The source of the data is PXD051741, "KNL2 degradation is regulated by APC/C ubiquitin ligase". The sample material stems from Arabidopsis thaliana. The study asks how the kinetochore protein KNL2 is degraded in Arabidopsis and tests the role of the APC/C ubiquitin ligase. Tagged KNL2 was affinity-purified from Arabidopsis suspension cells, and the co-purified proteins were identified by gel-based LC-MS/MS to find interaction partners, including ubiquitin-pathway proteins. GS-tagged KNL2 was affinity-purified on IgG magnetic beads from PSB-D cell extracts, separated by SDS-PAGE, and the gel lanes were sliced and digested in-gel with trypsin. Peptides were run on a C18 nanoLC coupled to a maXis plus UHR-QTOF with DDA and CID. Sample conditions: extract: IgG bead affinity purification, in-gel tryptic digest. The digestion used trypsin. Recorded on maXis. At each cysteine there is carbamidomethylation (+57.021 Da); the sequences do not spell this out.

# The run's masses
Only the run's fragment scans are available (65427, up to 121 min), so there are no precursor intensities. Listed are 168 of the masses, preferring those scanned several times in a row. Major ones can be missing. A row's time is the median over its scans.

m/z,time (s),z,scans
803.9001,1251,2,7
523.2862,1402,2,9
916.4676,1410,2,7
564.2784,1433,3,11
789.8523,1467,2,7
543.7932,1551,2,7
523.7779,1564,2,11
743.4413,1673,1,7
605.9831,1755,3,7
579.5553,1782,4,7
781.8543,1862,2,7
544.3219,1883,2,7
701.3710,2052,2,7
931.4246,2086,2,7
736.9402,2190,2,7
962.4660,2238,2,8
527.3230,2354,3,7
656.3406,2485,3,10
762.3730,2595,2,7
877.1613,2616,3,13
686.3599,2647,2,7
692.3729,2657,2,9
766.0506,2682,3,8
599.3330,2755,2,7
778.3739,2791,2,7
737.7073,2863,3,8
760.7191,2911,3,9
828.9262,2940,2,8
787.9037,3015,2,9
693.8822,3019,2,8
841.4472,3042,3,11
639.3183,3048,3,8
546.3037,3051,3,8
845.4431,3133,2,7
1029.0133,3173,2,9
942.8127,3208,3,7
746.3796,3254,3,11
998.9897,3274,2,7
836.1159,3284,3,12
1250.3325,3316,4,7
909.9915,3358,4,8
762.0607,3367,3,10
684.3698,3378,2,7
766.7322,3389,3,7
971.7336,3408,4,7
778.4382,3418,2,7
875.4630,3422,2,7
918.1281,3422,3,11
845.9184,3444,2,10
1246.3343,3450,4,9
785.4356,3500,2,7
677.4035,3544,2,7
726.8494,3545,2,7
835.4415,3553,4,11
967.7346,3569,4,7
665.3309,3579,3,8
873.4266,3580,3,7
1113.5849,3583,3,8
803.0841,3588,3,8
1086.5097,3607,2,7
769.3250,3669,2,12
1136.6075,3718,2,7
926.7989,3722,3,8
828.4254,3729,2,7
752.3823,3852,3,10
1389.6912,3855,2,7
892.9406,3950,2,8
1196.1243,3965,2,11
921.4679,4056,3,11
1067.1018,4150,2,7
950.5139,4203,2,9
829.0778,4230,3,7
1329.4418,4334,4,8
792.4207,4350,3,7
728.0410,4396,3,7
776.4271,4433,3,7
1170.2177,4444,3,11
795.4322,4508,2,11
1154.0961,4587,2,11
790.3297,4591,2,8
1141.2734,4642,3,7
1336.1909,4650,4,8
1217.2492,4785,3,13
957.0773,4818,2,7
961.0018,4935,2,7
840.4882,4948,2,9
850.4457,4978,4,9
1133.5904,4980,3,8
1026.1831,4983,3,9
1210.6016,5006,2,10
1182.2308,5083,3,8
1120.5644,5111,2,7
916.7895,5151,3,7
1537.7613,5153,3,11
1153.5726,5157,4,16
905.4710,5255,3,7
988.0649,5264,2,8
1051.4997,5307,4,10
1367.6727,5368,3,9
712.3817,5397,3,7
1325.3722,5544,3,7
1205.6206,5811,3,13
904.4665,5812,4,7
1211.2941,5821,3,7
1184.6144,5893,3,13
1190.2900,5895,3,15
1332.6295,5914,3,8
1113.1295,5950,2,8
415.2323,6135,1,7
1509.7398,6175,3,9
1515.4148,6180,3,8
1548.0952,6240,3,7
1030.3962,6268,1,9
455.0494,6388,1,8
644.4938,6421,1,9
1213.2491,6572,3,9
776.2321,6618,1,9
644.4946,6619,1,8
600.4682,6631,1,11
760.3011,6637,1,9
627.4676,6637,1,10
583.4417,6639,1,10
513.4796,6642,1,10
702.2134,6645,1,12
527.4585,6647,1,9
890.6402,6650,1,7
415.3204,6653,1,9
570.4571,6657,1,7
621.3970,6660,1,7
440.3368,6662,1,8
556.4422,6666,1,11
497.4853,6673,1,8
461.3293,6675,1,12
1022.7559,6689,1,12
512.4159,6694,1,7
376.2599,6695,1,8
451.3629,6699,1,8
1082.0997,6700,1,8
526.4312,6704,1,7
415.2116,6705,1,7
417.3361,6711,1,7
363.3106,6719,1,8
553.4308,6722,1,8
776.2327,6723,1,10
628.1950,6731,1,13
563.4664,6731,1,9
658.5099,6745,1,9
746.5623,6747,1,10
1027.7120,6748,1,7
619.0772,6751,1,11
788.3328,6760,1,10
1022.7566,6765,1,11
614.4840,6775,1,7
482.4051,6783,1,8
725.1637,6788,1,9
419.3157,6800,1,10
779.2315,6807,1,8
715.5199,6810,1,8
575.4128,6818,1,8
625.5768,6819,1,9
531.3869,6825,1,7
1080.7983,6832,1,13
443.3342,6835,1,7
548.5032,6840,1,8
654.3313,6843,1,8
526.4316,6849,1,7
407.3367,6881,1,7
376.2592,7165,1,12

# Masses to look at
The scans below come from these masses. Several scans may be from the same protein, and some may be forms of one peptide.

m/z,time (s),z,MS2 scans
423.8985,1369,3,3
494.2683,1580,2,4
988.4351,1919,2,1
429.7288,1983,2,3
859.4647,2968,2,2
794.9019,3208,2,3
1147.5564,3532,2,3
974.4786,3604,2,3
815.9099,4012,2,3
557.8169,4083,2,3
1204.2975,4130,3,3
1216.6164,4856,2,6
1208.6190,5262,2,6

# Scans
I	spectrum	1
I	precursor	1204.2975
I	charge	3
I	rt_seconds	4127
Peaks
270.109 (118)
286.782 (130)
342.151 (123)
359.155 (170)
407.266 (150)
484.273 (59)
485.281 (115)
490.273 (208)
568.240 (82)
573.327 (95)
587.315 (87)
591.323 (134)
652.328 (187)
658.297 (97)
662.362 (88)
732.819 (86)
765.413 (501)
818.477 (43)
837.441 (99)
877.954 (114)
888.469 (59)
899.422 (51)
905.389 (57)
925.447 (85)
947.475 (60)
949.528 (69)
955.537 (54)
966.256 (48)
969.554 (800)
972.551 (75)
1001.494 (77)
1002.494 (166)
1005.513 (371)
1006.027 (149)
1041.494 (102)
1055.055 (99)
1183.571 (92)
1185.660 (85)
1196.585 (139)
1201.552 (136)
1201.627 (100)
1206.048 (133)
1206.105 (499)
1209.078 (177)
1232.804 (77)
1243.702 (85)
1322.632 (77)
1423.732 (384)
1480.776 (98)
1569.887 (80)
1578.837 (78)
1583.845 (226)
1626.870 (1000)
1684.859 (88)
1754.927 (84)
Rank 1: [Acetyl]-ASSAPPVLPISNPQTVPSAAPSSVESQPPIATPAFR
Posterior probability: 0.90
From: PRA1 family protein B4 (PRA1B4, O80915)
Peak assignments:
- 490.27: y4
- 591.32: y5
- 662.36: y6
- 969.55: y9
- 485.28: y9 2+
- 1754.93: y17
- 877.95: y17 2+
- 1005.51: y20 2+
- 1055.06: y21 2+
- 1423.73: y28 2+
- 1626.87: y32 2+
- 359.16: b4
- 652.33: b7
- 765.41: b8
- 270.11: b3-H2O
- 1583.85: b16-H2O
- 407.27: PPVL internal

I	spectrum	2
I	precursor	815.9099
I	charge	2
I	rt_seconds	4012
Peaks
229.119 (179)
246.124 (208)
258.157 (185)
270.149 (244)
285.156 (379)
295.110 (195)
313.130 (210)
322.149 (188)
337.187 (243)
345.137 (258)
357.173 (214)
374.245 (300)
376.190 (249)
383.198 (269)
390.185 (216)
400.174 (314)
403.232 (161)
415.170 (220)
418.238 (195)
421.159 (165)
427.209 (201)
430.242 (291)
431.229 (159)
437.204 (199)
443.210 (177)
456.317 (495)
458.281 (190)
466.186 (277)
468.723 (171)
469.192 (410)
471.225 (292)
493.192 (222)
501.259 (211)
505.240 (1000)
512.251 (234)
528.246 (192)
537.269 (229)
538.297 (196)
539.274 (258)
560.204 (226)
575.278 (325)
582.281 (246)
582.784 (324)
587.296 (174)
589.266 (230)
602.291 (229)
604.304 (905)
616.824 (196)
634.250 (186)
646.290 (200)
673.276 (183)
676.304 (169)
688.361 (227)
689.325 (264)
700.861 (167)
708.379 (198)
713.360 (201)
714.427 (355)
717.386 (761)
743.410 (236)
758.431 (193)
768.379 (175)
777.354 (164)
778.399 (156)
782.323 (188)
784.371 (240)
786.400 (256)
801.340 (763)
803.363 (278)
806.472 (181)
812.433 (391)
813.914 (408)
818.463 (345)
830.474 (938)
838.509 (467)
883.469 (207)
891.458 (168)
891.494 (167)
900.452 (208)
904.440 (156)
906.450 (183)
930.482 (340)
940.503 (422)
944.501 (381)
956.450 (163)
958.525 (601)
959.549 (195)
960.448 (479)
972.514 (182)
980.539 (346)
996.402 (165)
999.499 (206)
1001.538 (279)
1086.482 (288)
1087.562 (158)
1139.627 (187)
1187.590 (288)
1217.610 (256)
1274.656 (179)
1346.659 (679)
Rank 1: [Acetyl]-LEDCLQLLVESNR
Posterior probability: 0.85
From: Coatomer subunit beta'-2 (At1g52360, Q9C827) (or a close relative)
Peak assignments:
- 376.19: y3
- 505.24: y4
- 604.30: y5
- 717.39: y6
- 830.47: y7
- 958.53: y8
- 1346.66: y11
- 400.17: b3
- 560.20: b4
- 673.28: b5
- 801.34: b6
- 940.50: y8-H2O

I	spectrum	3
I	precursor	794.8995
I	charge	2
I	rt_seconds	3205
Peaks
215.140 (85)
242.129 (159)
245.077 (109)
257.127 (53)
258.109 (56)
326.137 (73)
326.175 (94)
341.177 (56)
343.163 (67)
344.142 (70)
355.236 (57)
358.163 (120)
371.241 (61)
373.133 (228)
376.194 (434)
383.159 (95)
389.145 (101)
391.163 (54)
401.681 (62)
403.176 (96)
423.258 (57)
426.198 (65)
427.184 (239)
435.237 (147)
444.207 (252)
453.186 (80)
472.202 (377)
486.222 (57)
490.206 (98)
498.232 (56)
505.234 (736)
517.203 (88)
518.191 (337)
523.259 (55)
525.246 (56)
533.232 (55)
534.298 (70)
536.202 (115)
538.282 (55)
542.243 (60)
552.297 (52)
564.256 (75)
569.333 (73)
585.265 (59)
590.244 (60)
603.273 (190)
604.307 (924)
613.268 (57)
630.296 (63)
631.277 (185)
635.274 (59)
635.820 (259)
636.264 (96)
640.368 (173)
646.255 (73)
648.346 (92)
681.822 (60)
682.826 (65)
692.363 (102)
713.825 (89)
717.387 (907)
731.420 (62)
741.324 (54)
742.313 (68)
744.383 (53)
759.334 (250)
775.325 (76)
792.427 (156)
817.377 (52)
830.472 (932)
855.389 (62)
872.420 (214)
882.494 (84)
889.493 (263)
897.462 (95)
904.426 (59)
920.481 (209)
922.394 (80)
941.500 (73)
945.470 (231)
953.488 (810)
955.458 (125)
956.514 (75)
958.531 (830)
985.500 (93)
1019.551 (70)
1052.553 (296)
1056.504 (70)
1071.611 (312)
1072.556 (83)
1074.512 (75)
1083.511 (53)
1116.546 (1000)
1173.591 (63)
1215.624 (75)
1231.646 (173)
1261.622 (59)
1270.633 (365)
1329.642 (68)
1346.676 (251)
Relative to scan 2, the neutral mass is about 42.02 Da lighter. Shared peaks include that scan's y3, y4, y5, y6, y7, y8 and y11. Shifted by that mass: scan 2's b3 to 358.16, b4 to 518.19, b6 to 759.33.
Rank 1: LEDCLQLLVESNR
Posterior probability: 0.90
From: Coatomer subunit beta'-2 (At1g52360, Q9C827) (or a close relative)
Peak assignments:
- 376.19: y3
- 505.23: y4
- 604.31: y5
- 717.39: y6
- 830.47: y7
- 958.53: y8
- 1071.61: y9
- 1231.65: y10
- 1346.68: y11
- 358.16: b3
- 518.19: b4
- 631.28: b5
- 759.33: b6
- 872.42: b7
- 985.50: b8
- 941.50: y8-NH3
- 1329.64: y11-NH3
- 613.27: b5-H2O
- 741.32: b6-H2O
- 742.31: b6-NH3
- 855.39: b7-NH3
- 215.14: a2
- 245.08: ED internal
- 355.24: LQL internal
- 517.20: DCLQ internal
Probable second peptide in the scan: GAEDVYGTFNVLM[Oxidation]R (2+), giving b3 258.11, b4 373.13, y3 435.24, b5 472.20, y5 648.35, y8 953.49, y9 1116.55, y10 1215.62

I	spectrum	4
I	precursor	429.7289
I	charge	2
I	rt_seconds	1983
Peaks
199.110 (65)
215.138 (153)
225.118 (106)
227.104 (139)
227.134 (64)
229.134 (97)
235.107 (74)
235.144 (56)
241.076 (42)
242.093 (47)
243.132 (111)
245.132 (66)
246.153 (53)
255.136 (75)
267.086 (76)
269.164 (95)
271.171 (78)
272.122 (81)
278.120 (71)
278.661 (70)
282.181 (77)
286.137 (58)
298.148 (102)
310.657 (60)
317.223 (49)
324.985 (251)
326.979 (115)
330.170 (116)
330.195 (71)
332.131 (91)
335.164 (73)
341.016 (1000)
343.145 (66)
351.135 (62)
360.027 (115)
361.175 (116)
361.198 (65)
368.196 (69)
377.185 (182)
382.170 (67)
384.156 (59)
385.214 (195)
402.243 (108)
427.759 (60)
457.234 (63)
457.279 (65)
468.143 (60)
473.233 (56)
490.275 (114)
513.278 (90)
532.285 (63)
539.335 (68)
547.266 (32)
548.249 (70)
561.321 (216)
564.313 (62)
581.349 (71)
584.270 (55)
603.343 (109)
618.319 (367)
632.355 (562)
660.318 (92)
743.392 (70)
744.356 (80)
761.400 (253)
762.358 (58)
Rank 1: PEAALMAR
Posterior probability: 0.99
From: Coatomer subunit beta'-2 (At1g52360, Q9C827) (or a close relative)
Peak assignments:
- 246.15: y2
- 490.28: y4
- 561.32: y5
- 632.36: y6
- 761.40: y7
- 227.10: b2
- 229.13: y2-NH3
- 743.39: y7-H2O
- 199.11: a2
- 272.12: EAA internal

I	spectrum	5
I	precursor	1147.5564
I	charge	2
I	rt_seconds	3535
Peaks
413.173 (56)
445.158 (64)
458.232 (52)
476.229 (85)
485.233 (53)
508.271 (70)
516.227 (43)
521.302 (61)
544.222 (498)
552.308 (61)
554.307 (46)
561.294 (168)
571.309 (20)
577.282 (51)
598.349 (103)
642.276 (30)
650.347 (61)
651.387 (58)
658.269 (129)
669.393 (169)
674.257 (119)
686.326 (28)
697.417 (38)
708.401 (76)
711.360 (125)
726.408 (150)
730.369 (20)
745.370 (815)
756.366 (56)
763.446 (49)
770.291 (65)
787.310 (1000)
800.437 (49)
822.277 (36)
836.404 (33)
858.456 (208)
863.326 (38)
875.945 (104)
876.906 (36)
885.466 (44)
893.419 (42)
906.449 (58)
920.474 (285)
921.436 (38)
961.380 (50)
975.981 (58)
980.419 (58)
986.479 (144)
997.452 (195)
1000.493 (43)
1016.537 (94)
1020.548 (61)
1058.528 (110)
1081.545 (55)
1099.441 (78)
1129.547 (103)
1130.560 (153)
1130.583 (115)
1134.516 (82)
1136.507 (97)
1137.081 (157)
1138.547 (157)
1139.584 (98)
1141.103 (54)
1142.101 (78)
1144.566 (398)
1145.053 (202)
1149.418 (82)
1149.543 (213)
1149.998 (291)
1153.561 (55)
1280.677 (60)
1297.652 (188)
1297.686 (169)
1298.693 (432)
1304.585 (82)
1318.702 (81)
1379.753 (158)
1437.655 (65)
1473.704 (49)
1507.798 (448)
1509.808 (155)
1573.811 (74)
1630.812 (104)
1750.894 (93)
Rank 1: [Acetyl]-ATDDVNEPLPAAAELPATEAEK
Posterior probability: 0.90
From: Eukaryotic translation initiation factor isoform 4E (EIF(ISO)4E, O04663)
Peak assignments:
- 476.23: y4
- 577.28: y5
- 745.37: y7
- 858.46: y8
- 1058.53: y10
- 1297.65: y13
- 1507.80: y15
- 1750.89: y17
- 875.95: y17 2+
- 445.16: b4
- 544.22: b5
- 658.27: b6
- 787.31: b7
- 997.45: b9
- 458.23: y4-H2O
- 770.29: b7-NH3
- 980.42: b9-NH3
- 516.23: a5
- 1138.55: prec-H2O 2+

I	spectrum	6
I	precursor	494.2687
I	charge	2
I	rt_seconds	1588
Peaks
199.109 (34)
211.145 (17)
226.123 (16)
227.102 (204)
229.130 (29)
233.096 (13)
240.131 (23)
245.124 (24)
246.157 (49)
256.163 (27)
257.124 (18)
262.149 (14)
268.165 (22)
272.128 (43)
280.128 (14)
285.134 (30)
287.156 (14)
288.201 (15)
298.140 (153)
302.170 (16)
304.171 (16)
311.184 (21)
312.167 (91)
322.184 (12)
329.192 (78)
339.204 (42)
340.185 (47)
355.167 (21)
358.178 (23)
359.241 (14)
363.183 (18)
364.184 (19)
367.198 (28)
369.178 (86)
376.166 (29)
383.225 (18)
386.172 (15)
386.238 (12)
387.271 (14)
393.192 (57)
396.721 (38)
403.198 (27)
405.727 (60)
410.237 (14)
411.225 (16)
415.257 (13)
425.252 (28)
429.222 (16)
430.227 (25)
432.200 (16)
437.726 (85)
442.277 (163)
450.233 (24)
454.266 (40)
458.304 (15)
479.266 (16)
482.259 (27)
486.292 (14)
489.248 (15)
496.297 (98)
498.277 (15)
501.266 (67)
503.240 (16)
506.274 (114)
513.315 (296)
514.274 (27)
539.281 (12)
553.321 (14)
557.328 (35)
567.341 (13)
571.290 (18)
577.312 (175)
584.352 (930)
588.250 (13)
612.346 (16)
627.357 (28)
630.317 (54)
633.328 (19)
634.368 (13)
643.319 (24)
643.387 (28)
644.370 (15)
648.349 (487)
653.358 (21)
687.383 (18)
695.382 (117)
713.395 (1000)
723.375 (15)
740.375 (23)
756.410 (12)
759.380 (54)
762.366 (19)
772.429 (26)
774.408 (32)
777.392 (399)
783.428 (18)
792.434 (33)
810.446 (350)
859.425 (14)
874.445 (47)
Rank 1: IPEAALM[Oxidation]AR
Posterior probability: 0.99
From: Coatomer subunit beta'-2 (At1g52360, Q9C827) (or a close relative)
Peak assignments:
- 246.16: y2
- 393.19: y3
- 506.27: y4
- 577.31: y5
- 648.35: y6
- 777.39: y7
- 874.45: y8
- 437.73: y8 2+
- 211.15: b2
- 340.19: b3
- 411.23: b4
- 482.26: b5
- 229.13: y2-NH3
- 329.19: y3-CH4SO
- 376.17: y3-NH3
- 442.28: y4-CH4SO
- 489.25: y4-NH3
- 513.32: y5-CH4SO
- 584.35: y6-CH4SO
- 713.40: y7-CH4SO
- 759.38: y7-H2O
- 810.45: y8-CH4SO
- 405.73: y8-CH4SO 2+
- 454.27: a5
- 256.16: AAL internal
- 280.13: PEA-H2O internal
- 298.14: PEA internal
- 369.18: PEAA internal
- 403.20: AALM[Oxidation] internal

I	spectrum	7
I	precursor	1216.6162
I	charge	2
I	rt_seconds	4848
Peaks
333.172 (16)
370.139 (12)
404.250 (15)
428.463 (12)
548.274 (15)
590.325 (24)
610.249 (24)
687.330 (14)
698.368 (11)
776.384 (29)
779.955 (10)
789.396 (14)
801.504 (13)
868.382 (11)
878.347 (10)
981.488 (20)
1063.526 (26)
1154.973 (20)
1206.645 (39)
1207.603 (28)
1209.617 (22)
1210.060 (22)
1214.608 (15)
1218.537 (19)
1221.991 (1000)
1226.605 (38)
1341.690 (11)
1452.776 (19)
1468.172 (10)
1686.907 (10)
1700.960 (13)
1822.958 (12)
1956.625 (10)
Rank 1: YAM[Oxidation]DLSGLLLLYSSLGDAEGVTK
Posterior probability: 0.90
From: Coatomer subunit beta'-2 (At1g52360, Q9C827)
Peak assignments:
- 404.25: y4
- 776.38: y8
- 1063.53: y11
- 1226.61: y12
- 1452.78: y14
- 1822.96: y18
- 610.25: b5
- 1206.65: b11
- 1207.60: prec-H2O 2+

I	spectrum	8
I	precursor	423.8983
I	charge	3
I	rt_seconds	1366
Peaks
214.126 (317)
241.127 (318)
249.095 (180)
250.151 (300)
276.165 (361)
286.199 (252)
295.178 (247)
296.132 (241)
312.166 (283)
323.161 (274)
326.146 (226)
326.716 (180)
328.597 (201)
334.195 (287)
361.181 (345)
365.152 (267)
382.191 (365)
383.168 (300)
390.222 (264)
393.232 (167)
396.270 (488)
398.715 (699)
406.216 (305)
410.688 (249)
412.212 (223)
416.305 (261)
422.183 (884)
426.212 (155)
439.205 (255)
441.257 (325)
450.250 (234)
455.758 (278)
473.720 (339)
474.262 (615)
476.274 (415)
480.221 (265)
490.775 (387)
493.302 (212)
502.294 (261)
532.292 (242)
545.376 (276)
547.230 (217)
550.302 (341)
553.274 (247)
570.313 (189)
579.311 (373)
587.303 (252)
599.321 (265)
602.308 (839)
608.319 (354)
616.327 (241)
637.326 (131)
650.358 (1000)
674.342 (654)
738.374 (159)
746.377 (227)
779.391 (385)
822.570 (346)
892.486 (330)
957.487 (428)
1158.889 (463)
Rank 1: RRPWAELADR
Posterior probability: 0.99
From: PRA1 family protein B4 (PRA1B4, O80915)
Peak assignments:
- 361.18: y3
- 474.26: y4
- 674.34: y6
- 957.49: y8
- 334.20: b5 2+
- 398.72: b6 2+
- 490.78: b8 2+
- 393.23: b3-NH3
- 579.31: b4-NH3
- 650.36: b5-NH3
- 779.39: b6-NH3
- 892.49: b7-NH3

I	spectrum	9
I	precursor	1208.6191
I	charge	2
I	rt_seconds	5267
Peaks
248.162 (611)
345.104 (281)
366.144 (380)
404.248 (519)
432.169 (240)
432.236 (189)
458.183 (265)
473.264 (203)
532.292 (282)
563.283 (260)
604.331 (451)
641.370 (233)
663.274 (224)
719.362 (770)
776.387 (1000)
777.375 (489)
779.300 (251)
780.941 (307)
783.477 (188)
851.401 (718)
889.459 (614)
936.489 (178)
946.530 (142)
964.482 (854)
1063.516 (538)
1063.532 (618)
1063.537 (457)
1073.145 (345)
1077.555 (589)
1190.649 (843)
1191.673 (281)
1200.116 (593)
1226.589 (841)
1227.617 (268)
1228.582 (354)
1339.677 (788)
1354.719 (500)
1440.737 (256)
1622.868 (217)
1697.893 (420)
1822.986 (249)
Compared with scan 7, the neutral mass is about 15.99 Da lighter. The peaks in common include that scan's y4, y8, y11, y12 and y18. Moved by the same mass: that scan's b11 to 1190.65.
Rank 1: YAMDLSGLLLLYSSLGDAEGVTK
Posterior probability: 0.98
From: Coatomer subunit beta'-2 (At1g52360, Q9C827)
Peak assignments:
- 248.16: y2
- 404.25: y4
- 604.33: y6
- 719.36: y7
- 776.39: y8
- 889.46: y9
- 1063.53: y11
- 1226.59: y12
- 1339.68: y13
- 1822.99: y18
- 366.14: b3
- 851.40: b8
- 964.48: b9
- 1077.56: b10
- 1190.65: b11
- 1440.74: b13
- 1697.89: b16
- 663.27: b6-H2O
- 1622.87: b15-H2O
- 936.49: a9
- 1200.12: prec-NH3 2+

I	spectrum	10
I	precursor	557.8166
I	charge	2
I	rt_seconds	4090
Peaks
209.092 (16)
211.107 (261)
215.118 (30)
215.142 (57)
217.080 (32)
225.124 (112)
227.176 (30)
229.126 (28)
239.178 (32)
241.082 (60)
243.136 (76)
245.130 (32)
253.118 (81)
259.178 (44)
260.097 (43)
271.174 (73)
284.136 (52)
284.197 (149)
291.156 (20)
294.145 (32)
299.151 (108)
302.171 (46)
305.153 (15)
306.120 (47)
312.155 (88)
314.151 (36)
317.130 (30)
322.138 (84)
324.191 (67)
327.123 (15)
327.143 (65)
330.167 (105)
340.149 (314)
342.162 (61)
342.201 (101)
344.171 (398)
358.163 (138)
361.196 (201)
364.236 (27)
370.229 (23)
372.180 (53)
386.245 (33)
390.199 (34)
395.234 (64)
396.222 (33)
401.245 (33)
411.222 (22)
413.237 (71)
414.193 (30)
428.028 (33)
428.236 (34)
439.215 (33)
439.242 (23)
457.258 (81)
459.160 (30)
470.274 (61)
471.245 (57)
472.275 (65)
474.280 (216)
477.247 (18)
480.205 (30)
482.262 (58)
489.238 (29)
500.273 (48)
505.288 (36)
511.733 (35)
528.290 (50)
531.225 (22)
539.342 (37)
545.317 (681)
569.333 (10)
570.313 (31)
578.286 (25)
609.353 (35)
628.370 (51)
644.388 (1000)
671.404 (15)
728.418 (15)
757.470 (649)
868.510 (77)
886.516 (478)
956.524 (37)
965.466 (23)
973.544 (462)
Rank 1: [Acetyl]-VSEIVALWR
Posterior probability: 0.85
From: Coatomer subunit beta'-2 (At1g52360, Q9C827) (or a close relative)
Peak assignments:
- 361.20: y2
- 474.28: y3
- 545.32: y4
- 644.39: y5
- 757.47: y6
- 886.52: y7
- 973.54: y8
- 358.16: b3
- 471.25: b4
- 570.31: b5
- 344.17: y2-NH3
- 457.26: y3-NH3
- 528.29: y4-NH3
- 868.51: y7-H2O
- 956.52: y8-NH3
- 211.11: b2-H2O
- 340.15: b3-H2O
- 330.17: a3
- 217.08: SE internal
- 225.12: EI-H2O internal
- 243.14: EI internal
- 284.20: IVA internal
- 324.19: EIV-H2O internal
- 342.20: EIV internal
- 413.24: EIVA internal
- 470.27: VALW internal

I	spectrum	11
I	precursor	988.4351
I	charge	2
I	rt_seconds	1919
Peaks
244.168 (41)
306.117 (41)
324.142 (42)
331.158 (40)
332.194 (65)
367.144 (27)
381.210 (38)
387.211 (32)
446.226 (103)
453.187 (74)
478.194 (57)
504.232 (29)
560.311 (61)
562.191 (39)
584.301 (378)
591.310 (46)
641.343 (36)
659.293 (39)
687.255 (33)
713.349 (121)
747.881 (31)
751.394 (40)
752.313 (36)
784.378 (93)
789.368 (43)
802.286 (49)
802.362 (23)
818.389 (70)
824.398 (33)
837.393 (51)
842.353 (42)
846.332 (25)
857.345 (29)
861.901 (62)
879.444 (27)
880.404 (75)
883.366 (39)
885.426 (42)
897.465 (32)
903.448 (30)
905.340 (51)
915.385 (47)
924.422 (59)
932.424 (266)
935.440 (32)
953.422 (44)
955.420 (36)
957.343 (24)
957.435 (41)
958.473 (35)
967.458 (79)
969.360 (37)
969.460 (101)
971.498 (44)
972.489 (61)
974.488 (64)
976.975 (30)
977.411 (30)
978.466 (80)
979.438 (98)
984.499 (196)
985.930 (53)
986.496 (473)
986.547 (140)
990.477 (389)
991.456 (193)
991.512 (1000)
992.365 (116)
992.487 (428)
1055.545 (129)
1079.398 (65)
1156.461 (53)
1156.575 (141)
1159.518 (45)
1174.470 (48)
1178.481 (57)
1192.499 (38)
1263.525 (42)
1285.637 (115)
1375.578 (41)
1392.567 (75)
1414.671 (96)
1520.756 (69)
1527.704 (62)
Rank 1: SESEEEETASLAEPNEPK
Posterior probability: 0.99
From: Isoamylase 2, chloroplastic (ISA2, Q8L735)
Peak assignments:
- 244.17: y2
- 584.30: y5
- 713.35: y6
- 784.38: y7
- 897.47: y8
- 984.50: y9
- 1055.55: y10
- 1156.58: y11
- 1285.64: y12
- 1414.67: y13
- 880.40: y16 2+
- 562.19: b5
- 992.37: b9
- 1079.40: b10
- 1192.50: b11
- 1263.53: b12
- 1392.57: b13
- 879.44: y8-H2O
- 967.46: y9-NH3
- 802.29: b7-H2O
- 1174.47: b11-H2O
- 979.44: prec-H2O 2+

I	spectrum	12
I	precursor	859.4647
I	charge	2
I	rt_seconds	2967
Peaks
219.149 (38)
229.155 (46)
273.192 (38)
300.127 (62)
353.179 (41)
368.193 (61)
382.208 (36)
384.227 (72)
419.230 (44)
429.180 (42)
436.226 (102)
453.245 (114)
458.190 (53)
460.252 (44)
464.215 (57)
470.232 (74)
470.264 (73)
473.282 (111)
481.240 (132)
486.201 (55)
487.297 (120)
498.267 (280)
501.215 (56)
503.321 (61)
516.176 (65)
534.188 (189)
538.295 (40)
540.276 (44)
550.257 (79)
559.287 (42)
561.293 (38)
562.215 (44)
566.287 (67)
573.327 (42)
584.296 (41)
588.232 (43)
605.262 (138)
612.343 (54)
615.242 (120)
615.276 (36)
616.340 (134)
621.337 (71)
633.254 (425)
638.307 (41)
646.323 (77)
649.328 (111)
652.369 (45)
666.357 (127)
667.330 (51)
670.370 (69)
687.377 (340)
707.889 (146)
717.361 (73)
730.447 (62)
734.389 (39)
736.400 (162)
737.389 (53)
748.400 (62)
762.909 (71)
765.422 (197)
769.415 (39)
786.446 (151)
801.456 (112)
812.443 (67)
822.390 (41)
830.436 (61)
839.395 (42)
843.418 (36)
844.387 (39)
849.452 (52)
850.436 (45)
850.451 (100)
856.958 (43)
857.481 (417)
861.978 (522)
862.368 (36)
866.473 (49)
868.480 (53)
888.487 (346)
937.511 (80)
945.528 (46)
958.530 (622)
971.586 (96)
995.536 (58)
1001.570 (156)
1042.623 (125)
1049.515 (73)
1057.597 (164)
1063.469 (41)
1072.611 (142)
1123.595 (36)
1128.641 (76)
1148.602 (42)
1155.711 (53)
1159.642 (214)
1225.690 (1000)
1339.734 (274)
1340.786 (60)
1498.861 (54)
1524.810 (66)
Rank 1: FVGPSASAISSLQGQLR
Posterior probability: 0.99
From: hypothetical protein (AT9943_LOCUS14644, A0A7G2EVN4)
Peak assignments:
- 473.28: y4
- 801.46: y7
- 888.49: y8
- 1001.57: y9
- 1072.61: y10
- 1159.64: y11
- 707.89: y14 2+
- 736.40: y15 2+
- 559.29: b6
- 646.32: b7
- 717.36: b8
- 830.44: b9
- 470.23: b5-H2O
- 219.15: a2
- 850.45: prec-H2O 2+

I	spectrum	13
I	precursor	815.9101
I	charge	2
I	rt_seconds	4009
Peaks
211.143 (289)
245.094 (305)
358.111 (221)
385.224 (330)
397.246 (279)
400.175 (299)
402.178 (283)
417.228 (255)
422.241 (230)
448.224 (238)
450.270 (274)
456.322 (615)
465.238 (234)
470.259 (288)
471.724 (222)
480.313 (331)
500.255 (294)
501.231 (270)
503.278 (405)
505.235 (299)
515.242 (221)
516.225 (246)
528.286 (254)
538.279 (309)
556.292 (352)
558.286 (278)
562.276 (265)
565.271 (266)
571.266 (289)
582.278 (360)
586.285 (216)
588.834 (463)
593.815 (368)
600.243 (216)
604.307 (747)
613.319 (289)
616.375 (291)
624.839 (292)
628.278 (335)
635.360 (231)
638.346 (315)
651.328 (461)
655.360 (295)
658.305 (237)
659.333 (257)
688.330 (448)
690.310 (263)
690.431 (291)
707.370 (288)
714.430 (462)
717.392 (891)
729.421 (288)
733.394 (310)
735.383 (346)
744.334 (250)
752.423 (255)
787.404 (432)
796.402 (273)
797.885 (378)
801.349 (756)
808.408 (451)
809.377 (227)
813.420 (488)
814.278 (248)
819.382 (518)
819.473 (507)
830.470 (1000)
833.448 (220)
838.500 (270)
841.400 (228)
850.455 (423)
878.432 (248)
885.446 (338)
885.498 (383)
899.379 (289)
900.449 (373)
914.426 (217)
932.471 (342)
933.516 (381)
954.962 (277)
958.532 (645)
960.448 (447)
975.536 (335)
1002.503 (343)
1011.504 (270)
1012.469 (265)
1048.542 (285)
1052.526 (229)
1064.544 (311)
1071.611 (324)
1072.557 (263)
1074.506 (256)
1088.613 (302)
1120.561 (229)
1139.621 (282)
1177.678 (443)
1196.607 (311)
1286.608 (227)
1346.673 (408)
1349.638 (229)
Same precursor as scan 2 and at about the same time. Recurring here: scan 2's b3, b6, y4, y5, y6, y7, y8 and y11.
Rank 1: [Acetyl]-LEDCLQLLVESNR
Posterior probability: 0.75
From: Coatomer subunit beta'-2 (At1g52360, Q9C827) (or a close relative), if the peptide is right
Peak assignments:
- 505.24: y4
- 604.31: y5
- 717.39: y6
- 830.47: y7
- 958.53: y8
- 1071.61: y9
- 1346.67: y11
- 400.18: b3
- 801.35: b6
- 914.43: b7
- 586.29: y5-H2O

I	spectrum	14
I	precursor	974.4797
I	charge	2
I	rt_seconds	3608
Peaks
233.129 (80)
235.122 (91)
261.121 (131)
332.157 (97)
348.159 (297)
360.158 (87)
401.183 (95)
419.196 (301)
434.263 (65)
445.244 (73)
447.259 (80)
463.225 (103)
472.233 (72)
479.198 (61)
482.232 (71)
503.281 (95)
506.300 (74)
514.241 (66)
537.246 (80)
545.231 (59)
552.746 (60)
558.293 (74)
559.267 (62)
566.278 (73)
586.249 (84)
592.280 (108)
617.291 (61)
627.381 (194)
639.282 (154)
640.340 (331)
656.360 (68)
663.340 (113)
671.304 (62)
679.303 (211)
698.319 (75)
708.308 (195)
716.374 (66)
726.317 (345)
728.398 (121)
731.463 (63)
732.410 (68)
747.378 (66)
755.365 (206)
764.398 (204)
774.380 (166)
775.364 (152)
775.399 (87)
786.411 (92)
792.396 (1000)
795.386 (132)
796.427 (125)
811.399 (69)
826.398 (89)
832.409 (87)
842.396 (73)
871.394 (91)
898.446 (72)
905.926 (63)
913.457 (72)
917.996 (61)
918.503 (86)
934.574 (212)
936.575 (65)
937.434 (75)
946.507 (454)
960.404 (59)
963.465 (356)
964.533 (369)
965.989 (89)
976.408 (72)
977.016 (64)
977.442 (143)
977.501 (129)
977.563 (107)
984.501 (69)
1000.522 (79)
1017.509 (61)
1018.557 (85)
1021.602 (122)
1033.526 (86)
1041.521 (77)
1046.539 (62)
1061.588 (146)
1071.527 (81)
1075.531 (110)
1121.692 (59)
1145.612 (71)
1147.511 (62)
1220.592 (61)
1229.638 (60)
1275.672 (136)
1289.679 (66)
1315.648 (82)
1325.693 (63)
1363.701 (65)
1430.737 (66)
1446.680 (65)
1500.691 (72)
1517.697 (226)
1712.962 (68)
Rank 1: AGDVDGASDVDGASILASLSK
Posterior probability: 0.90
From: hypothetical protein (AT9943_LOCUS14644, A0A7G2EVN4)
Peak assignments:
- 434.26: y4
- 731.46: y7
- 1061.59: y11
- 586.25: b7

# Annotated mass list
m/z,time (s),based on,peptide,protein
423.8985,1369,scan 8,RRPWAELADR,PRA1B4
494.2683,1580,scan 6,IPEAALM[Oxidation]AR,At1g52360 (or a close relative)
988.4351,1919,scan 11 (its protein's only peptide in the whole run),SESEEEETASLAEPNEPK,ISA2 (rests on one peptide)
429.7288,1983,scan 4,PEAALMAR,At1g52360 (or a close relative)
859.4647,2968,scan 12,FVGPSASAISSLQGQLR,hypothetical protein (A0A7G2EVN4)
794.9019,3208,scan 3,LEDCLQLLVESNR,At1g52360 (or a close relative)
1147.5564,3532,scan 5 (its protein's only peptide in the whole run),[Acetyl]-ATDDVNEPLPAAAELPATEAEK,EIF(ISO)4E (rests on one peptide)
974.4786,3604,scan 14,AGDVDGASDVDGASILASLSK,hypothetical protein (A0A7G2EVN4)
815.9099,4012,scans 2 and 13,[Acetyl]-LEDCLQLLVESNR,At1g52360 (or a close relative)
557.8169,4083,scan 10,[Acetyl]-VSEIVALWR,At1g52360 (or a close relative)
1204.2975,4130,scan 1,[Acetyl]-ASSAPPVLPISNPQTVPSAAPSSVESQPPIATPAFR,PRA1B4
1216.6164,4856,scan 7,YAM[Oxidation]DLSGLLLLYSSLGDAEGVTK,At1g52360
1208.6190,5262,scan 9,YAMDLSGLLLLYSSLGDAEGVTK,At1g52360

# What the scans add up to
- Scans 1 and 8: 2 peptides of PRA1 family protein B4 (PRA1B4, O80915). These scans cover residues 2-37 and 54-63 of its 220 residues.
- Scans 2, 3, 4, 6, 7, 9 and 10: 5 peptides of Coatomer subunit beta'-2 (At1g52360, Q9C827). These scans cover residues 693-715, 739-760 and 767-775 of its 926 residues. 4 of the peptides could also come from a close relative. Scan 13 may belong here too.
- Scans 12 and 14: 2 peptides of hypothetical protein (AT9943_LOCUS14644, A0A7G2EVN4). These scans cover residues 279-299 and 620-636 of its 1265 residues.